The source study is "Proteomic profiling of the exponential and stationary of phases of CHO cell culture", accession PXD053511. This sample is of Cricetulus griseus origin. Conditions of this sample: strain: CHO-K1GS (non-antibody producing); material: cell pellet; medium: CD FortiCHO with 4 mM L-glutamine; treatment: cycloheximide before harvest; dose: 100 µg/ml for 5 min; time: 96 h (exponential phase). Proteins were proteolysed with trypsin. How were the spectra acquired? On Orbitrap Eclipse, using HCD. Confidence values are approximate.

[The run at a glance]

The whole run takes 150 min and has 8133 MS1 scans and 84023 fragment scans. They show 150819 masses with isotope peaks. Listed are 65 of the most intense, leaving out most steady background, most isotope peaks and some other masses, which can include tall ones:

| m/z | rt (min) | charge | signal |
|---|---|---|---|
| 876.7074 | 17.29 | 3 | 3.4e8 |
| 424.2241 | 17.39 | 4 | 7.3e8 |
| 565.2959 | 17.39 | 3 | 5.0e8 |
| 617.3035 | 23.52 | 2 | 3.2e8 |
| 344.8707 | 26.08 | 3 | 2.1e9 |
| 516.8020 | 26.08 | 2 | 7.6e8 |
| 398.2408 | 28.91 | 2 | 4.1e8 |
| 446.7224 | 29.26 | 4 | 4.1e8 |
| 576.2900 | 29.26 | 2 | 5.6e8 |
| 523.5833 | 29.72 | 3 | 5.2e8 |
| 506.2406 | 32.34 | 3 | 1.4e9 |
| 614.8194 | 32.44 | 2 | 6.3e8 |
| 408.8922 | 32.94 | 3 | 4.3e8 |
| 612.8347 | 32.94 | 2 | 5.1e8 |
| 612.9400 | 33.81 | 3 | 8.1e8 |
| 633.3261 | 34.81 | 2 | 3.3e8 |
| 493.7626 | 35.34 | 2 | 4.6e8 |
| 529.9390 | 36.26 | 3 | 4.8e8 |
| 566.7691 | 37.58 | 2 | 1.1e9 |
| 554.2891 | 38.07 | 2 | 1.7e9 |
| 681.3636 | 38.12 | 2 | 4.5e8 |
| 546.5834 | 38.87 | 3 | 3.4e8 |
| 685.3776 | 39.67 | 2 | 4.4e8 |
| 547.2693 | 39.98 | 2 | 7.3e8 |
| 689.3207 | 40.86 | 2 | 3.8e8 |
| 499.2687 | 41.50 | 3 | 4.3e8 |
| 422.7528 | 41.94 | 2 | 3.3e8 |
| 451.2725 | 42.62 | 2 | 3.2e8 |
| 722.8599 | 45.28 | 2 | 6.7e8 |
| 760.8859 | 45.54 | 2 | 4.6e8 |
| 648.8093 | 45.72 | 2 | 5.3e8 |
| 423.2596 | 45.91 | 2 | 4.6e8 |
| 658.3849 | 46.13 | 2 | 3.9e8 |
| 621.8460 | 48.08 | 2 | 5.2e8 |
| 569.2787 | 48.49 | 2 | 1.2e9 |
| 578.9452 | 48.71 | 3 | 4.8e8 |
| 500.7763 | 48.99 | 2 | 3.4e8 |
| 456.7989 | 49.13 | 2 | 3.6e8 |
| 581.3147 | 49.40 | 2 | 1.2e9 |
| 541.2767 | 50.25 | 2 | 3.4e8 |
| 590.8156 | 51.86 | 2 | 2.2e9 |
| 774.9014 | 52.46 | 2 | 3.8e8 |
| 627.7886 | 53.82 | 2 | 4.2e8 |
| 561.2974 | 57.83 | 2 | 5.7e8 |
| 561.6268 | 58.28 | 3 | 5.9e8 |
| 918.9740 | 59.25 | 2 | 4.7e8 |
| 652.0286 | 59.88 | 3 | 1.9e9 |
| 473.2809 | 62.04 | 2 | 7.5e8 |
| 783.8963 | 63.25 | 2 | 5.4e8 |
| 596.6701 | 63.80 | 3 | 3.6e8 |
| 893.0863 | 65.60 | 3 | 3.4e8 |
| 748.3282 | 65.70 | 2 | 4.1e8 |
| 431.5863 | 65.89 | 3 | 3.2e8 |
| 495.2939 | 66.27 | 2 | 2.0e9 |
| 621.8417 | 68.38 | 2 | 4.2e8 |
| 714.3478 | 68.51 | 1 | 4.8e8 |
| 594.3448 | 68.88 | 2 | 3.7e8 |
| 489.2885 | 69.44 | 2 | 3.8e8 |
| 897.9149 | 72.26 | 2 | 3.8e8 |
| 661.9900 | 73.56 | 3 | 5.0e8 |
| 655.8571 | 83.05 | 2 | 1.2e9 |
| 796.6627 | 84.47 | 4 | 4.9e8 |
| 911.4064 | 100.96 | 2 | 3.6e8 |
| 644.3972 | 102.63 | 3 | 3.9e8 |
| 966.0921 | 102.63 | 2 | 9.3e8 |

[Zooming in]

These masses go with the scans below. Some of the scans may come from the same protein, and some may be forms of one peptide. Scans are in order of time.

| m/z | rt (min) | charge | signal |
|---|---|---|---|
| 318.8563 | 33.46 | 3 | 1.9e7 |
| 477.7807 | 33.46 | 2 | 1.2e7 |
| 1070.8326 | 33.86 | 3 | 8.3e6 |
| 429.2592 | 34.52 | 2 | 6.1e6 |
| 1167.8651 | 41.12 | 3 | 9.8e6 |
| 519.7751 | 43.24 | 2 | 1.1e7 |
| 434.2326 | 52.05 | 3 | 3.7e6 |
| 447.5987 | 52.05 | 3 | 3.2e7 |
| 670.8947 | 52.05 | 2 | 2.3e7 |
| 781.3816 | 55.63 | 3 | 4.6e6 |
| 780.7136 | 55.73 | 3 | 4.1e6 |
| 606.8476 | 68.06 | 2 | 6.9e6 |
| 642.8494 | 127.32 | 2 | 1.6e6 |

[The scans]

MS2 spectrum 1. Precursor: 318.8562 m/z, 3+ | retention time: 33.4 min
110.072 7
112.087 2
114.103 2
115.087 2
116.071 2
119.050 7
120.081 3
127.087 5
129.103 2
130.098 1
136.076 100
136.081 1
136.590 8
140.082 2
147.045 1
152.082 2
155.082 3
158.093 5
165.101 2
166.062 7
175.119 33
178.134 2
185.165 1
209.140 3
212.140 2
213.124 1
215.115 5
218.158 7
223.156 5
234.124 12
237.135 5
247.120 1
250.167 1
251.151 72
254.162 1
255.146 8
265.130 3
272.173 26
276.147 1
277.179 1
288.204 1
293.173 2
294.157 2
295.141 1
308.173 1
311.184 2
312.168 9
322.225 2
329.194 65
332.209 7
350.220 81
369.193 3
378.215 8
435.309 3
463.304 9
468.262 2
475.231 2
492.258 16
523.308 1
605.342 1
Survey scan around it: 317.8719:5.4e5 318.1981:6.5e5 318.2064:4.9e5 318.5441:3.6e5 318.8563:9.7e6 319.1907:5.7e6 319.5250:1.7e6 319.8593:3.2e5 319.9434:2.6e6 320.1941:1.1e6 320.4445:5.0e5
Likeliest peptide: LHVLYGPR
Match probability: 0.99
Fragment ions: 136.076 is immonium Y; 350.220 is b_3; 251.151 is b_2; 329.194 is y_3; 175.119 is y_1; 272.173 is y_2; 492.258 is y_4; 312.168 is y_3-NH3; 463.304 is b_4; 255.146 is y_2-NH3; 136.590 is y_2++; 110.072 is immonium H; 332.209 is b_3-H2O; 223.156 is a_2; 127.087 is int(GP-CO); 158.093 is y_1-NH3; 237.135 is int(HV); 155.082 is int(GP); 435.309 is a_4; 209.140 is int(HV-CO); 165.101 is y_3++; 475.231 is y_4-NH3; 322.225 is a_3; 311.184 is y_3-H2O; 112.087 is immonium R-NH3; 254.162 is y_2-H2O; 605.342 is y_5

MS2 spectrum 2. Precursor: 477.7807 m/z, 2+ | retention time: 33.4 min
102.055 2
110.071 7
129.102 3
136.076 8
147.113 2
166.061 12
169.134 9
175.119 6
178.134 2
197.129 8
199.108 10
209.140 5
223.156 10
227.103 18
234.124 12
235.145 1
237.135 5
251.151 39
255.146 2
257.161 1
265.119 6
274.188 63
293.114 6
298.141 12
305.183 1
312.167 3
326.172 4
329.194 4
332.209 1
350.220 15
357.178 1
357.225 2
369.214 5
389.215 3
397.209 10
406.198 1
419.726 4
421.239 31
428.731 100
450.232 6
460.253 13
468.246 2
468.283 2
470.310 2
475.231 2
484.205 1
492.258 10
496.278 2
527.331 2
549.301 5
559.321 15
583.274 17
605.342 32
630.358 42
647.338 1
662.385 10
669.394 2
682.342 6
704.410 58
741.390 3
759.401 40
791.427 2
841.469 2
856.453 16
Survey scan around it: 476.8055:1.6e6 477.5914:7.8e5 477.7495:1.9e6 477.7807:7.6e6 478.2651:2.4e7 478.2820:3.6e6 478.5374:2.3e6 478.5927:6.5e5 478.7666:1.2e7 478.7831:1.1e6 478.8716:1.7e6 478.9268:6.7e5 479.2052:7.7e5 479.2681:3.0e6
The same neutral mass as scan 1, in a different charge state and at about the same time. Recurring here: scan 1's b_2, b_3, y_1, y_3, y_4 and y_5.
Likeliest peptide: LHVLYGPR
Match probability: 0.99
Fragment ions: 704.410 is y_6; 251.151 is b_2; 605.342 is y_5; 421.239 is y_7++; 350.220 is b_3; 223.156 is a_2; 492.258 is y_4; 136.076 is immonium Y; 110.071 is immonium H; 175.119 is y_1; 329.194 is y_3; 312.167 is y_3-NH3; 475.231 is y_4-NH3; 255.146 is y_2-NH3; 841.469 is y_7; 332.209 is b_3-H2O
Apparently also in the isolation window: VPEAVADVR, 2+, precursor 478.27. Ions: 197.129 is b_2; 274.188 is y_2; 326.172 is b_3; 389.215 is y_3; 397.209 is b_4; 460.253 is y_4; 496.278 is b_5; 559.321 is y_5; 630.358 is y_6; 682.342 is b_7; 759.401 is y_7; 856.453 is y_8

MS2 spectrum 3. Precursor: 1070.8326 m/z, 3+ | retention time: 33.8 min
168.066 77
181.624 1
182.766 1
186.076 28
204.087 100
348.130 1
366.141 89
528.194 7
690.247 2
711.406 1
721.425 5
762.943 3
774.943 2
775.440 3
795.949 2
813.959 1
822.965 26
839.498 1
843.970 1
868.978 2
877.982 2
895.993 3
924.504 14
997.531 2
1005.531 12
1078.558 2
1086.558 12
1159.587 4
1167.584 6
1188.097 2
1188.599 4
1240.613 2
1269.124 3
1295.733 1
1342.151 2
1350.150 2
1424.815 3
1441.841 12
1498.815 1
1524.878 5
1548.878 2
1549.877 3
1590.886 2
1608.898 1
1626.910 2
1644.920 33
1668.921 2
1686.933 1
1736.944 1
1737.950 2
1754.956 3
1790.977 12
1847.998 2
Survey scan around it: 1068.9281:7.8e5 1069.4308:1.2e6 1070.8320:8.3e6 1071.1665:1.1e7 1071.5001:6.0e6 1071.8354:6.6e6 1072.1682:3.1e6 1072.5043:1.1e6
Likeliest peptide: VAGQELLKN(HexNAc4Hex5Fuc1)QTLK
Match probability: 0.90
Fragment ions: 204.087 is oxonium HexNAc; 366.141 is oxonium HexHexNAc; 168.066 is oxonium HexNAc-2H2O; 1644.920 is Y1; 186.076 is oxonium HexNAc-H2O; 822.965 is Y1++; 924.504 is Y2++; 1086.558 is Y4++; 1441.841 is Y0; 1005.531 is Y3++; 1790.977 is Y1+Fuc; 528.194 is oxonium Hex2HexNAc; 1167.584 is Y5++; 721.425 is Y0++; 895.993 is Y1+Fuc++; 1847.998 is Y2; 997.531 is Y2+Fuc++; 711.406 is b_7; 1295.733 is b_12; 839.498 is b_8

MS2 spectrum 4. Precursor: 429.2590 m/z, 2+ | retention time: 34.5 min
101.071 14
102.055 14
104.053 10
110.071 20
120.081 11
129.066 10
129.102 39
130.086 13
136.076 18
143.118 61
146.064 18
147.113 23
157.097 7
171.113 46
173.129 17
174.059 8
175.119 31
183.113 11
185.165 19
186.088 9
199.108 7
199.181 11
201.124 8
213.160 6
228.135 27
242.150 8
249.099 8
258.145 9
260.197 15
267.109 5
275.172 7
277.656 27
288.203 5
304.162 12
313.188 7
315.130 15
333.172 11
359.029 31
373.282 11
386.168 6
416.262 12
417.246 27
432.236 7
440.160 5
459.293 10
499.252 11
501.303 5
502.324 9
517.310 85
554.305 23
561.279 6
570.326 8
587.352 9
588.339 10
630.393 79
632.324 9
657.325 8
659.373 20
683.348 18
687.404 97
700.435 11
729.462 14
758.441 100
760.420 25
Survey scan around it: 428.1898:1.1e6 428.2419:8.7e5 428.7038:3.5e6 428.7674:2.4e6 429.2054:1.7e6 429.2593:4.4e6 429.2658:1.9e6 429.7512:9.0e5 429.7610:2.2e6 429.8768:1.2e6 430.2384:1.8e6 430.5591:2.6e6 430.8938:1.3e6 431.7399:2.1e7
Likeliest peptide: VAGQELLK
Match probability: 0.99
Fragment ions: 758.441 is y_7; 687.404 is y_6; 143.118 is a_2; 171.113 is b_2; 129.102 is y_1-H2O; 228.135 is b_3; 147.113 is y_1; 260.197 is y_2; 315.130 is int(GQE); 102.055 is immonium E; 101.071 is immonium Q; 130.086 is y_1-NH3; 373.282 is y_3; 502.324 is y_4; 386.168 is int(AGQE)

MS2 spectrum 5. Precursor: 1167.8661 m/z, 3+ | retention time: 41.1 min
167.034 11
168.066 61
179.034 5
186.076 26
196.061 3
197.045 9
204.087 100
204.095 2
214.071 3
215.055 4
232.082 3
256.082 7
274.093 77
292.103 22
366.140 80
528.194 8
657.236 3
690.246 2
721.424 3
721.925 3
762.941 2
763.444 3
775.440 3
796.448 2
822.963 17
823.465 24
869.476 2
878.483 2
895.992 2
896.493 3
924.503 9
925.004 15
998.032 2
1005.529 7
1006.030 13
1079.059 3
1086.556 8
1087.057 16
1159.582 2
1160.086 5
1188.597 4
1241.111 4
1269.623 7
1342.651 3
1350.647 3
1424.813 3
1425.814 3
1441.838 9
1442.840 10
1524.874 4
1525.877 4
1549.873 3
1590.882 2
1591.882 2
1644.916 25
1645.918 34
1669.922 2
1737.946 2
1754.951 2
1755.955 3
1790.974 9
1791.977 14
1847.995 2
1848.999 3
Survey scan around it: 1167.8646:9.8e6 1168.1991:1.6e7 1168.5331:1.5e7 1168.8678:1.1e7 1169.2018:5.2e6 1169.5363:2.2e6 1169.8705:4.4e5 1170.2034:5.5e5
Likeliest peptide: no peptide assigned

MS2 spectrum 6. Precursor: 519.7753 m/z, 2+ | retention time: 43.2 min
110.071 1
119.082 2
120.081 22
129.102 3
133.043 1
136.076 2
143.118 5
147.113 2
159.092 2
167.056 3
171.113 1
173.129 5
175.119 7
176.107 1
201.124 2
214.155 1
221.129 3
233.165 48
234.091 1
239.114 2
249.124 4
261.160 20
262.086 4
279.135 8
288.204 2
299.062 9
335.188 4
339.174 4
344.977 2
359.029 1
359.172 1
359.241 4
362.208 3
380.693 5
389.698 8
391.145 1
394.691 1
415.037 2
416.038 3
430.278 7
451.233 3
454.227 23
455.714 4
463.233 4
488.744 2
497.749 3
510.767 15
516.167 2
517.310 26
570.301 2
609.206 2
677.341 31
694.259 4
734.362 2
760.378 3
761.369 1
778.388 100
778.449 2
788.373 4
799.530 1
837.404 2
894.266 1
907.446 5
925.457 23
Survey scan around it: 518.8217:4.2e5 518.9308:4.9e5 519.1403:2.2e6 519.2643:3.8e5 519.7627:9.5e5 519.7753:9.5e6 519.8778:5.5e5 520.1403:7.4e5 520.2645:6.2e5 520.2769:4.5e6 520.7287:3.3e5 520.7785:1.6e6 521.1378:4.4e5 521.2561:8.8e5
Likeliest peptide: IFTC(cam)SAALR
Match probability: 0.99
Fragment ions: 778.388 is y_7; 233.165 is a_2; 677.341 is y_6; 517.310 is y_5; 454.227 is y_8-H2O++; 925.457 is y_8; 120.081 is immonium F; 261.160 is b_2; 510.767 is precursor-H2O++; 389.698 is y_7++; 175.119 is y_1; 430.278 is y_4; 380.693 is y_7-H2O++; 907.446 is y_8-H2O; 339.174 is y_6++; 249.124 is int(FT); 463.233 is y_8++; 262.086 is int(TC(cam)); 359.241 is y_3; 221.129 is int(FT-CO); 362.208 is b_3; 760.378 is y_7-H2O; 288.204 is y_2; 761.369 is y_7-NH3; 133.043 is immonium C(cam); 234.091 is int(TC(cam)-CO)

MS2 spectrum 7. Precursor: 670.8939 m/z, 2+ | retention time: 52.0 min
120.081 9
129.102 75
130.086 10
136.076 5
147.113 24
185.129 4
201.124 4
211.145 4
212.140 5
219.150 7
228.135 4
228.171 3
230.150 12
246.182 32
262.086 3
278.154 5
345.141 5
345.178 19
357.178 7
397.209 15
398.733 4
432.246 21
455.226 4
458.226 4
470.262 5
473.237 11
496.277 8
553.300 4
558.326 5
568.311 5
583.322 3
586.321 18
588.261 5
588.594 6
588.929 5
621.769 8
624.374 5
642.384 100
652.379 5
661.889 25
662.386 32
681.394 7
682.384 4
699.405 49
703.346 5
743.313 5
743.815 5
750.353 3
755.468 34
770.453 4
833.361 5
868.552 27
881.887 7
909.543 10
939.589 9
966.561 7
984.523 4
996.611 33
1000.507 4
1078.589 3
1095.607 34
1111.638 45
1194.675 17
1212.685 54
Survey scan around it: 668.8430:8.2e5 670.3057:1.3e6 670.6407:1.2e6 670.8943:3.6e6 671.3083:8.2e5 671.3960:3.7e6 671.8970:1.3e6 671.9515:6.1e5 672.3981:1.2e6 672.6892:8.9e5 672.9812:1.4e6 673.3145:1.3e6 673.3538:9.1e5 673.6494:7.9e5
Likeliest peptide: KTDGALLPIGEVK
Match probability: 0.99
Fragment ions: 642.384 is y_6; 129.102 is y_1-H2O; 1212.685 is y_12; 699.405 is b_7; 1111.638 is y_11; 1095.607 is b_11; 755.468 is y_7; 996.611 is y_10; 246.182 is y_2; 662.386 is precursor-NH3++; 868.552 is y_8; 661.889 is precursor-H2O++; 147.113 is y_1; 432.246 is y_4; 345.178 is b_3; 586.321 is b_6; 1194.675 is b_12; 397.209 is int(PIGE); 230.150 is b_2; 473.237 is b_5; 130.086 is y_1-NH3; 909.543 is b_9; 939.589 is y_9; 496.277 is int(PIGEV); 966.561 is b_10; 681.394 is b_7-H2O; 357.178 is int(DGAL); 212.140 is b_2-H2O; 345.141 is int(TDGA); 558.326 is a_6; 624.374 is y_6-H2O; 568.311 is b_6-H2O; 455.226 is b_5-H2O; 682.384 is b_7-NH3; 398.733 is b_8++; 185.129 is int(AL); 211.145 is int(LP); 1078.589 is b_11-NH3; 228.171 is y_2-H2O

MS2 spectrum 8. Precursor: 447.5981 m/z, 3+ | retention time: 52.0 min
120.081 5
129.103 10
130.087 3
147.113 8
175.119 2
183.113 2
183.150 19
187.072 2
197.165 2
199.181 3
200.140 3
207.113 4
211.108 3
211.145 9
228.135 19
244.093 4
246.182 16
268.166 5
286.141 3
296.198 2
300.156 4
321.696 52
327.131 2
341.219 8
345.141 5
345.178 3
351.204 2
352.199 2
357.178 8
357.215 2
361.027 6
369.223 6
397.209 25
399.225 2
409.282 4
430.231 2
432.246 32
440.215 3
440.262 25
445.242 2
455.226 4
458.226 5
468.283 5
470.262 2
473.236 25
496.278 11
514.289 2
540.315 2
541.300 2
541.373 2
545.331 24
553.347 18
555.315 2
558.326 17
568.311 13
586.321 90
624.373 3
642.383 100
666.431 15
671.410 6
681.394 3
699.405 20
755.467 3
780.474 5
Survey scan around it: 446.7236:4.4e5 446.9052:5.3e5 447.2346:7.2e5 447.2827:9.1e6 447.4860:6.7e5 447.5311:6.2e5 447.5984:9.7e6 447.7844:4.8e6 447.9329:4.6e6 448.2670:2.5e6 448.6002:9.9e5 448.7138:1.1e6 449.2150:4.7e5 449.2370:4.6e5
Same neutral mass as scan 7, at another charge and at about the same time. The peaks in common include scan 7's b_5, b_6, b_7, y_1, y_2, y_4, y_6 and y_7.
Likeliest peptide: KTDGALLPIGEVK
Match probability: 0.99
Fragment ions: 642.383 is y_6; 586.321 is b_6; 321.696 is y_6++; 432.246 is y_4; 473.236 is b_5; 397.209 is int(PIGE); 545.331 is y_5; 699.405 is b_7; 183.150 is int(LP-CO); 558.326 is a_6; 246.182 is y_2; 568.311 is b_6-H2O; 496.278 is int(PIGEV); 129.103 is y_1-H2O; 211.145 is int(LP); 147.113 is y_1; 357.178 is int(DGAL); 671.410 is a_7; 345.141 is int(TDGA); 268.166 is int(PIG); 244.093 is int(DGA); 455.226 is b_5-H2O; 300.156 is int(IGE); 130.087 is y_1-NH3; 624.373 is y_6-H2O; 681.394 is b_7-H2O; 755.467 is y_7; 345.178 is b_3; 286.141 is int(GEV); 187.072 is int(GE); 445.242 is a_5; 399.225 is int(IGEV); 357.215 is y_3-H2O
Apparently also in the isolation window: INLIAPPR, 2+, precursor 447.28. Ions: 175.119 is y_1; 228.135 is b_2; 341.219 is b_3; 369.223 is y_3; 440.262 is y_4; 553.347 is y_5; 666.431 is y_6; 780.474 is y_7

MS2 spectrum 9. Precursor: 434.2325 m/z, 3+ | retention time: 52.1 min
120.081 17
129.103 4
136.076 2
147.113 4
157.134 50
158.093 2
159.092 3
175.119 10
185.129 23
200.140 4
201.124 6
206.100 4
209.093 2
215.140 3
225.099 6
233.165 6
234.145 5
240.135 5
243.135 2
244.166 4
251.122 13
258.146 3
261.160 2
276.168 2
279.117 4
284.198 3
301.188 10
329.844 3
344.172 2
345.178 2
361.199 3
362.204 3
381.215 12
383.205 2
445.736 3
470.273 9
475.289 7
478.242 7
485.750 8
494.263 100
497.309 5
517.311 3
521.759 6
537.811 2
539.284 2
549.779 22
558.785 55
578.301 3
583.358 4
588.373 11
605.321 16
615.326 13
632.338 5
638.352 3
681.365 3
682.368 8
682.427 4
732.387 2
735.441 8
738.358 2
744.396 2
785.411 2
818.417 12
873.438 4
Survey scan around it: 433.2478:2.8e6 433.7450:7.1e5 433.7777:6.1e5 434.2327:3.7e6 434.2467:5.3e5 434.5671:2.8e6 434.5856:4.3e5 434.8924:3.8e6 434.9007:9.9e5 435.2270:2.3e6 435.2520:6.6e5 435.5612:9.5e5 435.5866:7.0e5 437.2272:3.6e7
Likeliest peptide: unassigned

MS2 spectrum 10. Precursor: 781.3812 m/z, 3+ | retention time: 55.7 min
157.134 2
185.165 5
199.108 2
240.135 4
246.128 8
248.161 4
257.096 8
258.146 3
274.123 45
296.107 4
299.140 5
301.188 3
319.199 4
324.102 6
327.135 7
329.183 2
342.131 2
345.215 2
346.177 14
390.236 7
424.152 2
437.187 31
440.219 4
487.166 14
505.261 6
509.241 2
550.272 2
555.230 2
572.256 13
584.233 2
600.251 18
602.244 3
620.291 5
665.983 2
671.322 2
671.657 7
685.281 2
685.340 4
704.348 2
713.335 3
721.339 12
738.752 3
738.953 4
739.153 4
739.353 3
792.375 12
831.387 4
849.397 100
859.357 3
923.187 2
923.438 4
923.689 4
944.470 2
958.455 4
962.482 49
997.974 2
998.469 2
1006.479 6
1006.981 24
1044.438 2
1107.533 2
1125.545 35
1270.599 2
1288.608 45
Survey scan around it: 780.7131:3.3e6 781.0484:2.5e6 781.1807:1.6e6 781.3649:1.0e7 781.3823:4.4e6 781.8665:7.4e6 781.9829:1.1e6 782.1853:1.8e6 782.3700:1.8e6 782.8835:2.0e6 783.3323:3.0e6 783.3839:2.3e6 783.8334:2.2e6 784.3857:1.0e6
Likeliest peptide: LSGAPPGQVQFTLNASSEDHER with an M+2 precursor
Match probability: 0.50
Fragment ions: 1006.981 is y_18++ isotope; 1006.479 is y_18++; 240.135 is b_3-H2O; 301.188 is a_4; 859.357 is y_7; 258.146 is b_3; 1044.438 is y_9; 998.469 is y_18-NH3++ isotope; 329.183 is b_4; 997.974 is y_18-NH3++

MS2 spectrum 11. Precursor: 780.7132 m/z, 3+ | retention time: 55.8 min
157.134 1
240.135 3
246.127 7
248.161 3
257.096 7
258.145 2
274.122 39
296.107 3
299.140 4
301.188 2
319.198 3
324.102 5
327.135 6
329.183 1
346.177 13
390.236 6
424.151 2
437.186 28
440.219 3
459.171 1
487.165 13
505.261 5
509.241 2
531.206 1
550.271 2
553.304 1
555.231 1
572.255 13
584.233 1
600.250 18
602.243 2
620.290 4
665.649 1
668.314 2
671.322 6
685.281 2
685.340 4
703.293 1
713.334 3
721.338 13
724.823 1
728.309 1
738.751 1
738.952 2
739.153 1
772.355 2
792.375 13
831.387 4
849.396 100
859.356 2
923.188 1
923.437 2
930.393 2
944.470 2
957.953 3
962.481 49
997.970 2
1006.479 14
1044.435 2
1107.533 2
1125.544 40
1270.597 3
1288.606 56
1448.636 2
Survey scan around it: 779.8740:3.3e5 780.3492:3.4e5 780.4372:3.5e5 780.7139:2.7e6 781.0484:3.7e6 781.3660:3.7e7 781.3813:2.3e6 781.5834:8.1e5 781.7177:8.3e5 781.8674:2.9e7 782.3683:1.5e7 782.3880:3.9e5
Likeliest peptide: LSGAPPGQVQFTLNASSEDHER
Match probability: 0.90
Fragment ions: 1006.479 is y_18++; 240.135 is b_3-H2O; 957.953 is y_17++; 859.356 is y_7; 301.188 is a_4; 258.145 is b_3; 1044.435 is y_9; 997.970 is y_18-NH3++; 930.393 is y_8; 329.183 is b_4
Apparently also in the isolation window: LC(cam)YYIGATDDAATK, 2+, precursor 781.36. Ions: 248.161 is y_2; 274.122 is b_2; 319.198 is y_3; 390.236 is y_4; 437.186 is b_3; 505.261 is y_5; 600.250 is b_4; 620.290 is y_6; 713.334 is b_5; 721.338 is y_7; 792.375 is y_8; 849.396 is y_9; 962.481 is y_10; 1125.544 is y_11; 1288.606 is y_12; 1448.636 is y_13

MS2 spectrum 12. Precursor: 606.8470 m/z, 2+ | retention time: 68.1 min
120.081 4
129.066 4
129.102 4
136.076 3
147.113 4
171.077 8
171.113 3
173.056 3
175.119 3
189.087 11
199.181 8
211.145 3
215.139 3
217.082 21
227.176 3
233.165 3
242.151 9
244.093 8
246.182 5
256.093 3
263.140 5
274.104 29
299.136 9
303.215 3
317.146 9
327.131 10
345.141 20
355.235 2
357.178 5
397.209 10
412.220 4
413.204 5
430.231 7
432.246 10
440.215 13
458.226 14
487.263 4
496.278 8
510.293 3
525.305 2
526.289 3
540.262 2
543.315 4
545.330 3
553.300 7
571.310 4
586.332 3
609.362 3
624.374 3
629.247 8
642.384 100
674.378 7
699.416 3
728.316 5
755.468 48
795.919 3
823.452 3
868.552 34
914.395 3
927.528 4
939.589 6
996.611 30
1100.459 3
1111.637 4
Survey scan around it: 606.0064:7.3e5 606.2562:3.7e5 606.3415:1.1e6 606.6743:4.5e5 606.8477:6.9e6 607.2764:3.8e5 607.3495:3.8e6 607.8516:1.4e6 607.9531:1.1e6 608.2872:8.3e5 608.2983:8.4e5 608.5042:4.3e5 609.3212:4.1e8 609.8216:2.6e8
Compared with scan 8, this peptide measures about 128.09 Da lighter. Shared peaks include that scan's y_1, y_2, y_4, y_5, y_6 and y_7. Moved by the same mass: that scan's b_3 to 217.082 (b_2 here), b_5 to 345.141 (b_4 here), b_6 to 458.226 (b_5 here), b_7 to 571.310 (b_6 here).
Likeliest peptide: TDGALLPIGEVK
Match probability: 0.99
Fragment ions: 642.384 is y_6; 755.468 is y_7; 868.552 is y_8; 996.611 is y_10; 274.104 is b_3; 217.082 is b_2; 345.141 is b_4; 458.226 is b_5; 440.215 is b_5-H2O; 189.087 is a_2; 432.246 is y_4; 397.209 is int(PIGE); 327.131 is b_4-H2O; 317.146 is a_4; 242.151 is int(GAL); 199.181 is int(LL-CO); 244.093 is int(DGA); 496.278 is int(PIGEV); 553.300 is b_6-H2O; 430.231 is a_5; 939.589 is y_9; 357.178 is int(DGAL); 246.182 is y_2; 129.102 is y_1-H2O; 543.315 is a_6; 147.113 is y_1; 129.066 is int(GA); 571.310 is b_6; 1111.637 is y_11; 256.093 is b_3-H2O; 227.176 is int(LL); 173.056 is int(DG); 211.145 is int(LP); 171.113 is int(IG); 624.374 is y_6-H2O; 545.330 is y_5; 355.235 is int(GALL)
Apparently also in the isolation window: NGIDILVGTPGR, 2+, precursor 606.34. Ions: 175.119 is y_1; 487.263 is y_5; 586.332 is y_6; 699.416 is y_7; 927.528 is y_9

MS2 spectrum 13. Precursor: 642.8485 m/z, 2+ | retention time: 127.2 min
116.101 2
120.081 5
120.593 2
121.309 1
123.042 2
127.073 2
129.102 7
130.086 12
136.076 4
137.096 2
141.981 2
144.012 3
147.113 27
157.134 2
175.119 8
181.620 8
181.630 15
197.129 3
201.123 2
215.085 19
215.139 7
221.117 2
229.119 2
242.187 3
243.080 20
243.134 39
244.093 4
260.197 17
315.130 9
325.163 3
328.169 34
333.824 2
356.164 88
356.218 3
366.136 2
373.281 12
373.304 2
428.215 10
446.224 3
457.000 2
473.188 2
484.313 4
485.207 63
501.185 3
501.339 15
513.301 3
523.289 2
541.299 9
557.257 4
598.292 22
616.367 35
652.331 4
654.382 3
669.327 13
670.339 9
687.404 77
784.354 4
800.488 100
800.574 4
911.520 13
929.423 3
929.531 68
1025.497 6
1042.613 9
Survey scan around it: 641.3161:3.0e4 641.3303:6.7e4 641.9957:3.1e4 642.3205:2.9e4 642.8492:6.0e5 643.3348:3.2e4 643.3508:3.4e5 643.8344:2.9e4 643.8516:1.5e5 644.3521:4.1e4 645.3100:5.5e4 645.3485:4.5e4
Likeliest peptide: C(pyrocam)VLELADQILK
Match probability: 0.75
Fragment ions: 800.488 is y_7; 356.164 is b_3; 687.404 is y_6; 929.531 is y_8; 485.207 is b_4; 243.134 is int(LE); 616.367 is y_5; 328.169 is a_3; 147.113 is y_1; 598.292 is b_5; 243.080 is b_2; 215.085 is a_2; 260.197 is y_2; 501.339 is y_4; 911.520 is y_8-H2O; 669.327 is b_6; 130.086 is y_1-NH3; 373.281 is y_3; 428.215 is int(LADQ); 1042.613 is y_9; 315.130 is int(ADQ); 129.102 is y_1-H2O; 215.139 is int(LE-CO); 1025.497 is b_9; 244.093 is int(DQ); 784.354 is b_7; 484.313 is y_4-NH3; 513.301 is y_9-NH3++; 356.218 is int(LEL); 242.187 is y_2-H2O

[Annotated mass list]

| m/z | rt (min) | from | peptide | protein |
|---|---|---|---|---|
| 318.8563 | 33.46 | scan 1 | LHVLYGPR | ICAM1 |
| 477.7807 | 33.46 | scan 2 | LHVLYGPR | ICAM1 |
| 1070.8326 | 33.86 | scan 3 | VAGQELLKN(HexNAc4Hex5Fuc1)QTLK | ICAM1 |
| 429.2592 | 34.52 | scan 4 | VAGQELLK | ICAM1 |
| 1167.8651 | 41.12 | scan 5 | unknown | - |
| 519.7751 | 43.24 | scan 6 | IFTC(cam)SAALR | ICAM1 |
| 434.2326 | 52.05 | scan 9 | unknown | - |
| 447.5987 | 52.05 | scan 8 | KTDGALLPIGEVK | ICAM1 |
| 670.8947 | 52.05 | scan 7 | KTDGALLPIGEVK | ICAM1 |
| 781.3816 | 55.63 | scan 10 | LSGAPPGQVQFTLNASSEDHER with an M+2 precursor (uncertain) | ICAM1, if the peptide is right |
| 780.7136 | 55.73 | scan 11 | LSGAPPGQVQFTLNASSEDHER | ICAM1 |
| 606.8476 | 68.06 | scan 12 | TDGALLPIGEVK | ICAM1 |
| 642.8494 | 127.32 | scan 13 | C(pyrocam)VLELADQILK (uncertain) | ICAM1, if the peptide is right |

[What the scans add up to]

- Scans 1, 2, 3, 4, 6, 7, 8, 11 and 12: 7 peptides of Intercellular adhesion molecule 1 (ICAM1, Q9ERF7). These scans cover residues 342-393 and 430-442 of its 527 residues. Scans 10 and 13 may belong here too.